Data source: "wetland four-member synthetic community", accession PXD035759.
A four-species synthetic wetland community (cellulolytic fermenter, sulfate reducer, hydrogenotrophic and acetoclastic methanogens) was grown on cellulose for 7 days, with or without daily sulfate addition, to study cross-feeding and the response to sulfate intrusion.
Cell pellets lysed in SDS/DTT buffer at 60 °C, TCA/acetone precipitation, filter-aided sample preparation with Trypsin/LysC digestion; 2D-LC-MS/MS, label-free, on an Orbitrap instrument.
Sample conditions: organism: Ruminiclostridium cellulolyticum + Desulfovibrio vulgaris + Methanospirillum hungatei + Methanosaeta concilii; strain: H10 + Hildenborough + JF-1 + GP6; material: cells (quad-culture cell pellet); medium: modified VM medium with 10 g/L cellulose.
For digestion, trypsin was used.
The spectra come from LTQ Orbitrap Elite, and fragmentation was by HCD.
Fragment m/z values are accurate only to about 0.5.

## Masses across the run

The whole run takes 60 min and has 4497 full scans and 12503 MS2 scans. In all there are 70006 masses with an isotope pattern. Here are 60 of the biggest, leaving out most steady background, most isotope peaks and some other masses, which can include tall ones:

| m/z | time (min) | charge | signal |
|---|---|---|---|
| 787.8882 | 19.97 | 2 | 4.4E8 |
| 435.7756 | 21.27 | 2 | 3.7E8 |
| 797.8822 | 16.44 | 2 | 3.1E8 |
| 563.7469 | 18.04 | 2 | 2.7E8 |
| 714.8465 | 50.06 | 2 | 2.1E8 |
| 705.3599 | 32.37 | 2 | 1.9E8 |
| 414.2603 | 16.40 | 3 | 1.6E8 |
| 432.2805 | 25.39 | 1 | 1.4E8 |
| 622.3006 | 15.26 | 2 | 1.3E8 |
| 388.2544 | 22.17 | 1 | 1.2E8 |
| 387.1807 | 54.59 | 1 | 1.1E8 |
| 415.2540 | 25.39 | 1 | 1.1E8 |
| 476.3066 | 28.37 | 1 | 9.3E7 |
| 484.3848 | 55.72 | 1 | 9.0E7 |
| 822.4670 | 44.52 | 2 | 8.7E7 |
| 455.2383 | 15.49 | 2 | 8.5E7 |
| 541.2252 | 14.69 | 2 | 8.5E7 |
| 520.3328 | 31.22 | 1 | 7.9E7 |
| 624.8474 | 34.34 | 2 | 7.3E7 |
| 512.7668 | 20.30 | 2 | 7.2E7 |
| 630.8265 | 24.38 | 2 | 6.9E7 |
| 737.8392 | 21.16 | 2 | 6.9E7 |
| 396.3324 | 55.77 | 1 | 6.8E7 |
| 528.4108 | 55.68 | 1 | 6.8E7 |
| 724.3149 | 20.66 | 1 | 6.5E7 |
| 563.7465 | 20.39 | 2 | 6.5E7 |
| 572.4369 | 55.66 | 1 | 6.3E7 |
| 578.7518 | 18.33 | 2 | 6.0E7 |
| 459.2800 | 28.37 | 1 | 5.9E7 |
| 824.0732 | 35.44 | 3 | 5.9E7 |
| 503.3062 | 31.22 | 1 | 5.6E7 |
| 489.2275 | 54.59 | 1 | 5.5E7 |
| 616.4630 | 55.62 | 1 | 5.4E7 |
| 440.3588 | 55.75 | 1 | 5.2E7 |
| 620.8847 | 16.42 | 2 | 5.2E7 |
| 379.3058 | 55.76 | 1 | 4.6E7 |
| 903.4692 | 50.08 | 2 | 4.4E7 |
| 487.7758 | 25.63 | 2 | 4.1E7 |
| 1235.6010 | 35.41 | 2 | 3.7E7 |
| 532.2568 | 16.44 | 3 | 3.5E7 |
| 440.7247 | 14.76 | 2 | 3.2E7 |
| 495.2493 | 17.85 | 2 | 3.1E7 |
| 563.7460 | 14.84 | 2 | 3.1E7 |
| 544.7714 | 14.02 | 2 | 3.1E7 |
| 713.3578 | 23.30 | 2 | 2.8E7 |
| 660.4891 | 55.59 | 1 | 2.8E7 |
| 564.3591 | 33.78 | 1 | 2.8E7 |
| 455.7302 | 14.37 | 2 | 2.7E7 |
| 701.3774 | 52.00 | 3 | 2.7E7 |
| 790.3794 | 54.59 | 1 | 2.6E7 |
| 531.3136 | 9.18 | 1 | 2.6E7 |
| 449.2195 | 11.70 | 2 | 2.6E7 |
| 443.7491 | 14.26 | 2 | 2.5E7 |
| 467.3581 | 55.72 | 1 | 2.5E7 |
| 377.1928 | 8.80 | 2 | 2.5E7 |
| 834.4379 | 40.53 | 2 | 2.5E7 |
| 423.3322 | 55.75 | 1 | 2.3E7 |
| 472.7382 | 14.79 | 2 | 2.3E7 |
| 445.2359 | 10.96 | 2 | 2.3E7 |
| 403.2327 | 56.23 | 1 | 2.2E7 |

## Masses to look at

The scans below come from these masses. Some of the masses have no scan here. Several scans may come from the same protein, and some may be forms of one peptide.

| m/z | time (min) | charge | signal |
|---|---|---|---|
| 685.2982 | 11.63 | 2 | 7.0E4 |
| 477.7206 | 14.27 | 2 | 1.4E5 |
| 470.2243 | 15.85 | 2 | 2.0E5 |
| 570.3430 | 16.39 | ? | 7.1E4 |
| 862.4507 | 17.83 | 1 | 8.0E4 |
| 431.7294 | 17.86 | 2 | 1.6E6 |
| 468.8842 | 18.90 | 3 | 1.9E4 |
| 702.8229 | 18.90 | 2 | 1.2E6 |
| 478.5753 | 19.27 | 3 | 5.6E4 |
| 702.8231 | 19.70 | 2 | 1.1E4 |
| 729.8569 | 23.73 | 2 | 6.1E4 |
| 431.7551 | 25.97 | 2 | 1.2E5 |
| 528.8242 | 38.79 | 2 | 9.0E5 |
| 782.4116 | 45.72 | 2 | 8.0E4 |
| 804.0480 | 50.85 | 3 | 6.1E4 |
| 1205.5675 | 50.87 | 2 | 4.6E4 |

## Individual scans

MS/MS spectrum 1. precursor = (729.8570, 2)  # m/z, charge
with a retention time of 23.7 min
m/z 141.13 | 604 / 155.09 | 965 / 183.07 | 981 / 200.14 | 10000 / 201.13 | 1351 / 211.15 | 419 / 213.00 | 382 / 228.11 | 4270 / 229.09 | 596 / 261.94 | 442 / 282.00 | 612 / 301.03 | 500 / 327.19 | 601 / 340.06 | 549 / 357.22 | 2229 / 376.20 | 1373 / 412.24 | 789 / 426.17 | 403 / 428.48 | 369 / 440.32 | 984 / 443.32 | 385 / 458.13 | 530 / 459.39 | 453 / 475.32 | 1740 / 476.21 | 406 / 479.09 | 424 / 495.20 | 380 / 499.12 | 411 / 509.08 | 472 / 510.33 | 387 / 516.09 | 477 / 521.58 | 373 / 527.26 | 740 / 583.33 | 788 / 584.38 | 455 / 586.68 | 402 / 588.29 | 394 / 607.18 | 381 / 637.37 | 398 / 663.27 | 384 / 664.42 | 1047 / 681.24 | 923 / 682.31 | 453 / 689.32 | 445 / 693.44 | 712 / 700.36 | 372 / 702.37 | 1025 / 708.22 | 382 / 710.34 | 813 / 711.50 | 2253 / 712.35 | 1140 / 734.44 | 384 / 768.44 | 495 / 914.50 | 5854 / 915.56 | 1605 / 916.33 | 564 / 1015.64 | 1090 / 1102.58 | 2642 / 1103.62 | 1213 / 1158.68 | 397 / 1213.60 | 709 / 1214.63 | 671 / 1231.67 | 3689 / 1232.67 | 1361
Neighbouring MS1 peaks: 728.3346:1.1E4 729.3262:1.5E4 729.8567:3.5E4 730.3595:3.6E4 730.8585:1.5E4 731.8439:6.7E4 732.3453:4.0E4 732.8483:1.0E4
ID: NIESTPDNIVNDK
Reliability: 99%
Could also be: none
Source protein: Putative sensor with HAMP domain (Ccel_1137, B8HZZ4)
Peaks accounted for: a2 200.14; b2-NH3 211.15; b2 228.11; b3 357.22; y3 376.20; b4-H2O 426.17; y4 475.32; y4 isotope 476.21; b5-H2O 527.26; y5 588.29; y6 702.37; y8 914.50; y8 isotope 915.56; y9 1015.64; y10 1102.58; y10 isotope 1103.62; y11-H2O 1213.60; y11 1231.67; y11 isotope 1232.67

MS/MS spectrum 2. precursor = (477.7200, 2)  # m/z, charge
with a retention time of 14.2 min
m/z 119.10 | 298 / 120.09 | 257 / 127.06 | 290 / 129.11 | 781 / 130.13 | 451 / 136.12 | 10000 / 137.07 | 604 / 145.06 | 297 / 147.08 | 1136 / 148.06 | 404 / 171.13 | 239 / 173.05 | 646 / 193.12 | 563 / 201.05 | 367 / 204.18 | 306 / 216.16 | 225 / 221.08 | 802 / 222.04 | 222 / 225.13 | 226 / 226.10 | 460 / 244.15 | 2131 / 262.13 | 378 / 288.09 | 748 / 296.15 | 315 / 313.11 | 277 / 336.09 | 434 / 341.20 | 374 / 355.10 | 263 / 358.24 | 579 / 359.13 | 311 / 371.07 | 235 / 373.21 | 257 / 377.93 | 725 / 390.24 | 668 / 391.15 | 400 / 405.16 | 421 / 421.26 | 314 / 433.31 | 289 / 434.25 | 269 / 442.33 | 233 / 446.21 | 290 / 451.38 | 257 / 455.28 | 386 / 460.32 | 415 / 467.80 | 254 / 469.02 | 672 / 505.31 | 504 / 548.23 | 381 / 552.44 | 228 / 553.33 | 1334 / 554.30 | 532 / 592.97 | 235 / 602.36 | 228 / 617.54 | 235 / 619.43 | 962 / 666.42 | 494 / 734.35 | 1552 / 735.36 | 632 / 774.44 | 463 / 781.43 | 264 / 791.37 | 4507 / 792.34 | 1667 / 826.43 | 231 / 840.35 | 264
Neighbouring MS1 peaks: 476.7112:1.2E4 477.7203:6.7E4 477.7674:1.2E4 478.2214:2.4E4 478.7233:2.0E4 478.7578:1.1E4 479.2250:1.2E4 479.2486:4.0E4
ID: YGDNFNPK
Reliability: 99%
Could also be: none
Source protein: ABC transporter related (Ccel_1770, B8I2X8)
Peaks accounted for: y1-H2O 129.11; y1 147.08; a2 193.12; b2 221.08; y2 244.15; b3 336.09; y3-NH3 341.20; y3 358.24; y4 505.31; y5 619.43; y6 734.35; y6 isotope 735.36; y7 791.37; y7 isotope 792.34

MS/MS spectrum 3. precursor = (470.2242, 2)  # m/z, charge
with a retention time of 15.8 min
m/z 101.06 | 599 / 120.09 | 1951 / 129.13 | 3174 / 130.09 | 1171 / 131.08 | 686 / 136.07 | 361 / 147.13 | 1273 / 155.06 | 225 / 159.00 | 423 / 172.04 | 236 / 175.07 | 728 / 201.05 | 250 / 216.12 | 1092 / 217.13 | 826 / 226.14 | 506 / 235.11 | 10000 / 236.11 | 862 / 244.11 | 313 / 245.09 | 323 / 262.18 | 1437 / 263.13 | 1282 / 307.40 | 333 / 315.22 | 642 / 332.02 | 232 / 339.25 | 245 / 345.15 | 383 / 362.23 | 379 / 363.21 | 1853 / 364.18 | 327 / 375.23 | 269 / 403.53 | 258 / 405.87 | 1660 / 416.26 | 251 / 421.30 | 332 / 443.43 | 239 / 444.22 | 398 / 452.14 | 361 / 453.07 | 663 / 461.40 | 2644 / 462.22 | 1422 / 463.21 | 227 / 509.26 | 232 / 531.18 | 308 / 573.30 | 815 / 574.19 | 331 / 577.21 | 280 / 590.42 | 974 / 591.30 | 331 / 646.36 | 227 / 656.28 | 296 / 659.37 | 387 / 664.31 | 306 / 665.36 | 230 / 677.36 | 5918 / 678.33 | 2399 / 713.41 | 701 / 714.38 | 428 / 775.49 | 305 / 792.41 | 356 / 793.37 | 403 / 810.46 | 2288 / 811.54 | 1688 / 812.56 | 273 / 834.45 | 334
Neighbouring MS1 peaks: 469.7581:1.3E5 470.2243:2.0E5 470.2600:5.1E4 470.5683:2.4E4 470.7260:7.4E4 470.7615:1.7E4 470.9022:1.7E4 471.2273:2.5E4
ID: DFSQVTDK
Reliability: 99%
Could also be: none
Source protein: ABC transporter related (Ccel_1770, B8I2X8)
Peaks accounted for: F immonium 120.09; y1-H2O 129.13; y1 147.13; a2 235.11; y2-H2O 244.11; y2 262.18; b2 263.13; y3-H2O 345.15; y3 363.21; y3 isotope 364.18; y4-H2O 444.22; p-H2O²⁺ 461.40; y4 462.22; y4 isotope 463.21; y5-NH3 573.30; y5-NH3 isotope 574.19; b5 577.21; y5 590.42; y5 isotope 591.30; y6-H2O 659.37; y6 677.36; b7 793.37

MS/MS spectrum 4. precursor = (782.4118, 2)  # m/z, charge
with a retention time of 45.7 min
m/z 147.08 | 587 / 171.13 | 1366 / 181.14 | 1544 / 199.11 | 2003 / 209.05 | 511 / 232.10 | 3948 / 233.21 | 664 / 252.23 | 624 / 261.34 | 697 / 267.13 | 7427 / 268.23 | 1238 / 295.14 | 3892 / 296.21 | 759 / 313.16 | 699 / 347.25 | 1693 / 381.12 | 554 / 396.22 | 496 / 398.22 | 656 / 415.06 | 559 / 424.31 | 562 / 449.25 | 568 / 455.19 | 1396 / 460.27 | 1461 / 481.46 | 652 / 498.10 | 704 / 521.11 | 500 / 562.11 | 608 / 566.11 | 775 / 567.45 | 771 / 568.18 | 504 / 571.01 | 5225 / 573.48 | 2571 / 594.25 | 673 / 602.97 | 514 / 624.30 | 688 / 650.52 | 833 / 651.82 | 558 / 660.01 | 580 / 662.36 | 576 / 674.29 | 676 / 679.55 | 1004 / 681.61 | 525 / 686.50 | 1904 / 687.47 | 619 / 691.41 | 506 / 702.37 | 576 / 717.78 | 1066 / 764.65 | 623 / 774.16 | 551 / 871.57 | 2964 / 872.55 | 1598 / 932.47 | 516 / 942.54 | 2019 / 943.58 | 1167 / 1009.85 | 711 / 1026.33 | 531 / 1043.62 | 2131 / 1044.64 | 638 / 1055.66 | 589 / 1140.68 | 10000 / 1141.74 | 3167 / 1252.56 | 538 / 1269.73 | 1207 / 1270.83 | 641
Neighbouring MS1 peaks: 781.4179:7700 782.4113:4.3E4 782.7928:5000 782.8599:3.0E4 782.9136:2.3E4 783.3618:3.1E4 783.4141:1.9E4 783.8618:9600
ID: FFEPTAGQILIDGR
Reliability: 99%
Could also be: none
Source protein: ABC transporter related (Ccel_1770, B8I2X8)
Peaks accounted for: y2 232.10; a2 267.13; b2 295.14; y3 347.25; a3 396.22; b3 424.31; y4 460.27; y11²⁺ 571.01; y5 573.48; a5 594.25; y6 686.50; y6 isotope 687.47; y8 871.57; y8 isotope 872.55; y9 942.54; y9 isotope 943.58; y10 1043.62; y10 isotope 1044.64; y11 1140.68; y11 isotope 1141.74; y12 1269.73; y12 isotope 1270.83

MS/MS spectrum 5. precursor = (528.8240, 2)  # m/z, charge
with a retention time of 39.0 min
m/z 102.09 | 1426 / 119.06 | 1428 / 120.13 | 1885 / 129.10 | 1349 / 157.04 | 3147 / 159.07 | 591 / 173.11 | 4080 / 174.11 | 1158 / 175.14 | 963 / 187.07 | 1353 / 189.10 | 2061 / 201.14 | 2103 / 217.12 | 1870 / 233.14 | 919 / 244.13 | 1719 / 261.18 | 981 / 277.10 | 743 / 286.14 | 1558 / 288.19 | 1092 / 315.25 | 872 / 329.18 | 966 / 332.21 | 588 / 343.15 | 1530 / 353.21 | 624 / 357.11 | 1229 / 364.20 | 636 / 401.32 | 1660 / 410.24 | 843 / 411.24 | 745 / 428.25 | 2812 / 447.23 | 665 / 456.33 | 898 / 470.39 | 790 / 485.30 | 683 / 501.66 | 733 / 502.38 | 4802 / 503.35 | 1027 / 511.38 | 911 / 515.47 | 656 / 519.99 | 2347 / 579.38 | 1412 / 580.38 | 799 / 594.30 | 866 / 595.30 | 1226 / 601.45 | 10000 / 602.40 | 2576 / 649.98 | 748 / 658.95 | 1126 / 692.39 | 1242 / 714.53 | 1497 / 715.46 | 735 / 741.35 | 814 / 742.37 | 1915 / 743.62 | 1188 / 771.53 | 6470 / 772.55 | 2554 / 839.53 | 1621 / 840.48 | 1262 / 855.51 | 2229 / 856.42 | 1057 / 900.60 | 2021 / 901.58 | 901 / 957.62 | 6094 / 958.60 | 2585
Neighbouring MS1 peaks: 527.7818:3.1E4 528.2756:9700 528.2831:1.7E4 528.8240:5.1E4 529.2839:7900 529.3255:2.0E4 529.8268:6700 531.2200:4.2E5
ID: VGEGIVTLIR
Reliability: 99%
Could also be: none
Source protein: DUF1934 domain-containing protein (Ccel_0284, B8I591)
Peaks accounted for: a2 129.10; b2 157.04; y1 175.14; b3 286.14; y2 288.19; a4 315.25; b4 343.15; y3 401.32; a5 428.25; b5 456.33; y9-H2O²⁺ 470.39; y4-NH3 485.30; y4 502.38; y4 isotope 503.35; p-H2O²⁺ 519.99; y5 601.45; y5 isotope 602.40; y6 714.53; y6 isotope 715.46; y7 771.53; y7 isotope 772.55; y8 900.60; y8 isotope 901.58; y9 957.62; y9 isotope 958.60

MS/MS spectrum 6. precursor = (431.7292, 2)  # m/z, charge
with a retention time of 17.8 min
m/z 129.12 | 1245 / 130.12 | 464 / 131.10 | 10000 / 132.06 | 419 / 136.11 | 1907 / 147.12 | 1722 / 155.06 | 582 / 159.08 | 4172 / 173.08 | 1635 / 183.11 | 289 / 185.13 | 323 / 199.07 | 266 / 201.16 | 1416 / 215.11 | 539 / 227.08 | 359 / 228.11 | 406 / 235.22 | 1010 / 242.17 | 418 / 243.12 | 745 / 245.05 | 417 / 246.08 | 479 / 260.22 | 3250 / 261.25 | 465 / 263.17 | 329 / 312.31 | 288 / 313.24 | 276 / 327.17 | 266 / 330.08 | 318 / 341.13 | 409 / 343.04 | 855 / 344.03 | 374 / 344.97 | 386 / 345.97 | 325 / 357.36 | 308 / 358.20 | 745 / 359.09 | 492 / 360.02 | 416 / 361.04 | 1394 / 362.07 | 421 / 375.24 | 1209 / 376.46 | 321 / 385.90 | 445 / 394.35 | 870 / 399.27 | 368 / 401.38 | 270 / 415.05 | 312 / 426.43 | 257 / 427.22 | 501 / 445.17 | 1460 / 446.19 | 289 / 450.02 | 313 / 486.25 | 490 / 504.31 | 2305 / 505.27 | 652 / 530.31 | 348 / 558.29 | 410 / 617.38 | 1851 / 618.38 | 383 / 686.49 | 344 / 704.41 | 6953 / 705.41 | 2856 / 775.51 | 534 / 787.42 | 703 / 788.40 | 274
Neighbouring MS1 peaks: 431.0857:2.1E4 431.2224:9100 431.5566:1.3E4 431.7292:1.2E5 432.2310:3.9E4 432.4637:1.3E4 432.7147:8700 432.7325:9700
ID: SASLEDLK
Reliability: 99%
Could also be: none
Source protein: Carbohydrate-binding family 9 (Ccel_3463, B8I288)
Peaks accounted for: y1-H2O 129.12; a2 131.10; y1 147.12; b2 159.08; b3-H2O 228.11; y2-H2O 242.17; b3 246.08; y2 260.22; b4-H2O 341.13; y3-NH3 358.20; y3 375.24; y4-H2O 486.25; y4 504.31; y4 isotope 505.27; y5 617.38; y5 isotope 618.38; y6-H2O 686.49; y6 704.41; y6 isotope 705.41; y7 775.51

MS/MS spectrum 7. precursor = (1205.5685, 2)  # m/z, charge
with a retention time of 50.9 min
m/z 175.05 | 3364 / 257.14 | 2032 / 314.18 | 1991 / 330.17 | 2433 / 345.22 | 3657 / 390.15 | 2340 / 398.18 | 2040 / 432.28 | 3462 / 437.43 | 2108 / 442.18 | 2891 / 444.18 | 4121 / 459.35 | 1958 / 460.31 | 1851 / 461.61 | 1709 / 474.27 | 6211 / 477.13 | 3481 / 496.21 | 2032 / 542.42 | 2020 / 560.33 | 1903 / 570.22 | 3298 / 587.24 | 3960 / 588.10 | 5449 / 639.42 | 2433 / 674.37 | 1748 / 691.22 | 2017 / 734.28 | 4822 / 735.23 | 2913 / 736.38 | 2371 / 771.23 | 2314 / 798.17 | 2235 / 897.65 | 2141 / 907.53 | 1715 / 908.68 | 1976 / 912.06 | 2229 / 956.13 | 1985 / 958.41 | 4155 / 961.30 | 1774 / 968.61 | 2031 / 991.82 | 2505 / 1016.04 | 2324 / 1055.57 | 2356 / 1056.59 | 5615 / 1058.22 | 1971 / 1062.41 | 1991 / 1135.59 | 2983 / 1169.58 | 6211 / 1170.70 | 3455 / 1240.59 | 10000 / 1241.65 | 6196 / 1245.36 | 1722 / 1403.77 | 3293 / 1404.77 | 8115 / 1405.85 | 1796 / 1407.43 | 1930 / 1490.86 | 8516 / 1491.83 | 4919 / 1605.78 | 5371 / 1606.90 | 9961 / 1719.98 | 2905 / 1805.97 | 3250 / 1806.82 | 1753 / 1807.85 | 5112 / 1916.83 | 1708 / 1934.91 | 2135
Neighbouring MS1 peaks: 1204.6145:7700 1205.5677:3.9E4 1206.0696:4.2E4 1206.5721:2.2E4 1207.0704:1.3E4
ID: GASNFQSLDSYANSAYFIEAVR
Reliability: 99%
Could also be: none
Source protein: Peptidase U57 YabG (Ccel_0237, B8I544)
Peaks accounted for: y1 175.05; y2-NH3 257.14; b4 330.17; y3 345.22; b5-H2O 459.35; y4 474.27; b5 477.13; y5 or b6-H2O 587.24; b6-NH3 588.10; b7-H2O 674.37; y6 734.28; y6 isotope 735.23; y7 897.65; y8 968.61; y9 1055.57; y10 1169.58; y10 isotope 1170.70; y11 1240.59; y11 isotope 1241.65; y12 1403.77; y13 1490.86; y13 isotope 1491.83; y14 1605.78; y16 1805.97; y17-NH3 1916.83

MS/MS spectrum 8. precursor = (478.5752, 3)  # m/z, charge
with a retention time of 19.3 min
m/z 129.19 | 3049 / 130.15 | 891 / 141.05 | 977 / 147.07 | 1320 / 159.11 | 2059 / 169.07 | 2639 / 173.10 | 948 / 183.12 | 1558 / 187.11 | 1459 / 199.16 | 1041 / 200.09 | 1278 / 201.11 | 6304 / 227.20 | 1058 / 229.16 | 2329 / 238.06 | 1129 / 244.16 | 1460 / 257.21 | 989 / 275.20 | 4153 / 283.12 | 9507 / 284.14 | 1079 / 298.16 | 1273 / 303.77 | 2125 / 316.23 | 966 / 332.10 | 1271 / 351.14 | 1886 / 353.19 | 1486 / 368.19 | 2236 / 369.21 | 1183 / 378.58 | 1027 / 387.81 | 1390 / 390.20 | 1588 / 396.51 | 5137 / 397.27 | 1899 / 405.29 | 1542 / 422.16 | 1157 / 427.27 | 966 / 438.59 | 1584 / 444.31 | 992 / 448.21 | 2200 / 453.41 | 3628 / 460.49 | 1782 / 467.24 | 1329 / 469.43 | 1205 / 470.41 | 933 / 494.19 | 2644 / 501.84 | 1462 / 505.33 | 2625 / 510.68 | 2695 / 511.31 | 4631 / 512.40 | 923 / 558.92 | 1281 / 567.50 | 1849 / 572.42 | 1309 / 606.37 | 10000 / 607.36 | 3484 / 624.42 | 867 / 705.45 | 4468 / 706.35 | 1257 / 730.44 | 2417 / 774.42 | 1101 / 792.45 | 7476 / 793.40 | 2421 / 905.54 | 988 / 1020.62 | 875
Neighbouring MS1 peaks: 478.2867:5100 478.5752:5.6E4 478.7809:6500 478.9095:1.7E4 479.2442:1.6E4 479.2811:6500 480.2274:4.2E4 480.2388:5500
ID: EGNLDLSVTDDKK
Reliability: 99%
Could also be: none
Source protein: Uncharacterized protein (Ccel_1920, B8I3C5)
Peaks accounted for: y1-H2O 129.19; y1 147.07; a2 159.11; b2-H2O 169.07; b2 187.11; y2-H2O 257.21; y2 275.20; b3-H2O 283.12; y5²⁺ 303.77; y6²⁺ 353.19; y3 390.20; y7²⁺ 396.51; y8²⁺ 453.41; y4 505.33; y10²⁺ 567.50; y5 606.37; y5 isotope 607.36; y11²⁺ 624.42; y6 705.45; y6 isotope 706.35; y7 792.45; y7 isotope 793.40; y8 905.54; y9 1020.62

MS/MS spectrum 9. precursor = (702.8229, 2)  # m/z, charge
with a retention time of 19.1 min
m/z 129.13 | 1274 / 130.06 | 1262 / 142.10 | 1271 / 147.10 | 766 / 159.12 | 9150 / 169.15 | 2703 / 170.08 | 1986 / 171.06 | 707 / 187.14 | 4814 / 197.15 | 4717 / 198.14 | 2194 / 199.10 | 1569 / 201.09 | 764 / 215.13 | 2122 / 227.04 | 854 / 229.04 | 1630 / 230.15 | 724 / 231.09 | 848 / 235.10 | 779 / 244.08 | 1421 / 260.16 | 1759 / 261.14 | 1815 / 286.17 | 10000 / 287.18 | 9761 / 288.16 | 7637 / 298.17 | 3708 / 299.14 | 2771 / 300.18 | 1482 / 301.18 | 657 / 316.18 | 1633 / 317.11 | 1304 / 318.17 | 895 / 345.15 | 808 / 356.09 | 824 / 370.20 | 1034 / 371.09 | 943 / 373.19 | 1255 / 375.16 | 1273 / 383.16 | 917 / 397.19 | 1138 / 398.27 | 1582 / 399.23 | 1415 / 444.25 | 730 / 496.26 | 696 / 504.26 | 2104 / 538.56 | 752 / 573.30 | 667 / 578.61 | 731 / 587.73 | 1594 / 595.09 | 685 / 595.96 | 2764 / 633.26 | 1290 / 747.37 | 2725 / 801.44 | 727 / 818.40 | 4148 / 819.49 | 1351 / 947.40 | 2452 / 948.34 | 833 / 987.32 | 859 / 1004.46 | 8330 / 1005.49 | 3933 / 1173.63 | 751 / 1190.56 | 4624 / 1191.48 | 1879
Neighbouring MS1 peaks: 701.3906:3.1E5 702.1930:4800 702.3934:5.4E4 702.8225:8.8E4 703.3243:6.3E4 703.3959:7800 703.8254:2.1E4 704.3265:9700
ID: ITWGEANEENNK
Reliability: 99%
Could also be: none
Source protein: Uncharacterized protein (Ccel_1920, B8I3C5)
Peaks accounted for: y1-H2O 129.13; y1 147.10; W immonium 159.12; a2 187.14; b2-H2O 197.15; b2 215.13; y2 261.14; a3 373.19; y3 375.16; b3-H2O 383.16; y4 504.26; y10²⁺ 595.96; y5 633.26; y6 747.37; y7-NH3 801.44; y7 818.40; y7 isotope 819.49; y8 947.40; y8 isotope 948.34; y9 1004.46; y9 isotope 1005.49; y10-NH3 1173.63; y10 1190.56; y10 isotope 1191.48

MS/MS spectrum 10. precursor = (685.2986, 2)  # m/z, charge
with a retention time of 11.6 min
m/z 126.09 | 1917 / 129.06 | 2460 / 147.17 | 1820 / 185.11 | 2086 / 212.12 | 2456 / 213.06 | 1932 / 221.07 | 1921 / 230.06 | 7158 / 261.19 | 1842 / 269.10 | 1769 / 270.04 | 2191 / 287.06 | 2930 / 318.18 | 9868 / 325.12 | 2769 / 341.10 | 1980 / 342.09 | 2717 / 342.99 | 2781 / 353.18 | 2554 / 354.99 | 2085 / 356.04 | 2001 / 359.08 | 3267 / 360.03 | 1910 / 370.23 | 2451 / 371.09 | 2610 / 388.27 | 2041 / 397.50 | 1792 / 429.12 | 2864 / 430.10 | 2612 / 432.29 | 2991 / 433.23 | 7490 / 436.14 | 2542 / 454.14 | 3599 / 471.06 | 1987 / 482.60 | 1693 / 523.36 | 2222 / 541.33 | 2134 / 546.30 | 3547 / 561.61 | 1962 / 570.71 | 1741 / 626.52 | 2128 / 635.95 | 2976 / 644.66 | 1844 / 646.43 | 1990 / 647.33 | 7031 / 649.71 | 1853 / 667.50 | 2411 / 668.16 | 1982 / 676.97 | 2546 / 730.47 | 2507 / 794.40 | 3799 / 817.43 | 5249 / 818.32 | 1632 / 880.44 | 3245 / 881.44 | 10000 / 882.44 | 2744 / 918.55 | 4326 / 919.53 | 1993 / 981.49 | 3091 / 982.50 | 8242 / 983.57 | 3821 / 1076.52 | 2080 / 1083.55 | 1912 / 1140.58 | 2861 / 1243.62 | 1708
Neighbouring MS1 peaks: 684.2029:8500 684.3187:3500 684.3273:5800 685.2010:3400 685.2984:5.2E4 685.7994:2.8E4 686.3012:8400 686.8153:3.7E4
ID: none found

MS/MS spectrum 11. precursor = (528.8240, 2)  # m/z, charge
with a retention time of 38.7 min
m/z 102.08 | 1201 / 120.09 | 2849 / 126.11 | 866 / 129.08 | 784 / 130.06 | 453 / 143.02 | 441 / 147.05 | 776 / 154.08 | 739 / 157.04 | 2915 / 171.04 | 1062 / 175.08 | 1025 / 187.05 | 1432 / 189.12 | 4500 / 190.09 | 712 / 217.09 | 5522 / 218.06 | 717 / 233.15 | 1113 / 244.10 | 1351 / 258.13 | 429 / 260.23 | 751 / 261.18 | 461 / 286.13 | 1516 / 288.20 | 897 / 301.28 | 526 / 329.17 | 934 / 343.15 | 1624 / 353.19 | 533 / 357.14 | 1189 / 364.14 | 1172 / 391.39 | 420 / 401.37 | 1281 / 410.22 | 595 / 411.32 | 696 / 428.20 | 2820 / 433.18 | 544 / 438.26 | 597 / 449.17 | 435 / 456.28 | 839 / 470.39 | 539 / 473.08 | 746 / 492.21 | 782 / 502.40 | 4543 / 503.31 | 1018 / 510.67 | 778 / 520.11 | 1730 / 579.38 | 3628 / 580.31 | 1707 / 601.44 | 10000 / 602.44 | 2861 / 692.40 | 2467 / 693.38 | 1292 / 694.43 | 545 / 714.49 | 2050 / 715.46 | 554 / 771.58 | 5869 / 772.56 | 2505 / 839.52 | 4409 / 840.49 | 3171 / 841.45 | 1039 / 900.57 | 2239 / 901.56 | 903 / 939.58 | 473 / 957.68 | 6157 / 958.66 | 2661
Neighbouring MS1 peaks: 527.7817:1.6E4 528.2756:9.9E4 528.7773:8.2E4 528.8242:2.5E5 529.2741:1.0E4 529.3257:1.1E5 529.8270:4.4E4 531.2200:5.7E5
The same precursor as scan 5 and at about the same time. Recurring here: scan 5's y2, y3, y4, y5, y6, y7, y8 and y9.
ID: VGEGIVTLIR
Reliability: 99%
Could also be: none
Source protein: DUF1934 domain-containing protein (Ccel_0284, B8I591)
Peaks accounted for: a2 129.08; b2 157.04; y1 175.08; a3 258.13; b3 286.13; y2 288.20; y5²⁺ 301.28; b4 343.15; y3 401.37; b5-H2O 438.26; b5 456.28; y4 502.40; y4 isotope 503.31; p-H2O²⁺ 520.11; y5 601.44; y5 isotope 602.44; y6 714.49; y6 isotope 715.46; y7 771.58; y7 isotope 772.56; y8 900.57; y8 isotope 901.56; y9-H2O 939.58; y9 957.68; y9 isotope 958.66

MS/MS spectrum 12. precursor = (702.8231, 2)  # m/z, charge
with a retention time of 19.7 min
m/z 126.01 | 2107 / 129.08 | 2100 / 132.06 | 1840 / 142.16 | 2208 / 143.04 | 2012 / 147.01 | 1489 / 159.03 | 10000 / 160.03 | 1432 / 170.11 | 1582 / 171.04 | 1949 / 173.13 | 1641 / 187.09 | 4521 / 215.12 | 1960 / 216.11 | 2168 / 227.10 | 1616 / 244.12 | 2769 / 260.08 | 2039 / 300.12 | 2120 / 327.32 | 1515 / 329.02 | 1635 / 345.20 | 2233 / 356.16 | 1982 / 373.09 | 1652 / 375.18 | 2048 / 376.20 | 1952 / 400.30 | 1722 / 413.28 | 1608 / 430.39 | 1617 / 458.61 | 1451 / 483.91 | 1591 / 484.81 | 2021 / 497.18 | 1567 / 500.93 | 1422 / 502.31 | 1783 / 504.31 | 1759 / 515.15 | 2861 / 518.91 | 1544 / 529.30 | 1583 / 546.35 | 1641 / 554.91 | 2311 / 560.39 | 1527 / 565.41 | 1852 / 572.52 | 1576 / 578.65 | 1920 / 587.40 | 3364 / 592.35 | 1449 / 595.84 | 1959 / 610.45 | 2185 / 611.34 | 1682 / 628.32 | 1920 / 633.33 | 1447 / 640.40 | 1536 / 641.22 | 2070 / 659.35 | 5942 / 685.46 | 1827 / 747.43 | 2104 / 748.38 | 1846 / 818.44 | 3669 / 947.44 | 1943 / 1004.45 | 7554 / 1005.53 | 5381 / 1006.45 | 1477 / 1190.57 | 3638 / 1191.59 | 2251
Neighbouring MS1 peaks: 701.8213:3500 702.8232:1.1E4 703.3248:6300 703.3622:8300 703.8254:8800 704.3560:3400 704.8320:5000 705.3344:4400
The same precursor as scan 9. Recurring here: scan 9's y4, y5, y6, y7, y8, y9, y10 and y10²⁺.
ID: ITWGEANEENNK
Reliability: 99%
Could also be: none
Source protein: Uncharacterized protein (Ccel_1920, B8I3C5)
Peaks accounted for: y1-H2O 129.08; W immonium 159.03; a2 187.09; b2 215.12; y3 375.18; a4 430.39; y4 504.31; b5 587.40; y10²⁺ 595.84; y5 633.33; b6-H2O 640.40; y6 747.43; y7 818.44; y8 947.44; y9 1004.45; y9 isotope 1005.53; y10 1190.57; y10 isotope 1191.59

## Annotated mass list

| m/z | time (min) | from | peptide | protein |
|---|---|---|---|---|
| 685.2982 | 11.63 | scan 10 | unknown | - |
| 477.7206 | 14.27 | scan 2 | YGDNFNPK | ABC transporter related (B8I2X8) |
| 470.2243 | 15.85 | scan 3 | DFSQVTDK | ABC transporter related (B8I2X8) |
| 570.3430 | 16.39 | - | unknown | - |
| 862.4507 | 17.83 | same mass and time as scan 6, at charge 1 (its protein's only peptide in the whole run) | SASLEDLK | Carbohydrate-binding family 9 (B8I288) (rests on one peptide) |
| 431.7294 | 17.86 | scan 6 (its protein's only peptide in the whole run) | SASLEDLK | Carbohydrate-binding family 9 (B8I288) (rests on one peptide) |
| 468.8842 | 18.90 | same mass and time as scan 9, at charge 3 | ITWGEANEENNK | Uncharacterized protein (B8I3C5) |
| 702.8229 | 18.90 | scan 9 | ITWGEANEENNK | Uncharacterized protein (B8I3C5) |
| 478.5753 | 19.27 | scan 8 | EGNLDLSVTDDKK | Uncharacterized protein (B8I3C5) |
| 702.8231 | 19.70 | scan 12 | ITWGEANEENNK | Uncharacterized protein (B8I3C5) |
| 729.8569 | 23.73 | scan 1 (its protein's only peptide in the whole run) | NIESTPDNIVNDK | Putative sensor with HAMP domain (B8HZZ4) (rests on one peptide) |
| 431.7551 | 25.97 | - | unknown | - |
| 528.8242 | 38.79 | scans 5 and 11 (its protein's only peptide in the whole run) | VGEGIVTLIR | DUF1934 domain-containing protein (B8I591) (rests on one peptide) |
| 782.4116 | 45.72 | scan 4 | FFEPTAGQILIDGR | ABC transporter related (B8I2X8) |
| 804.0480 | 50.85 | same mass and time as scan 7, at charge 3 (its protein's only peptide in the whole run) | GASNFQSLDSYANSAYFIEAVR | Peptidase U57 YabG (B8I544) (rests on one peptide) |
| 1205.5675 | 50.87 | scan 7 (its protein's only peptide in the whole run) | GASNFQSLDSYANSAYFIEAVR | Peptidase U57 YabG (B8I544) (rests on one peptide) |

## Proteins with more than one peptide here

- Scans 2, 3 and 4: 3 peptides of ABC transporter related (Ccel_1770, B8I2X8). These scans cover residues 234-241, 343-350 and 411-424 of its 610 residues.
- Scans 8, 9 and 12: 2 peptides of Uncharacterized protein (Ccel_1920, B8I3C5). These scans cover residues 73-85 and 124-135 of its 135 residues.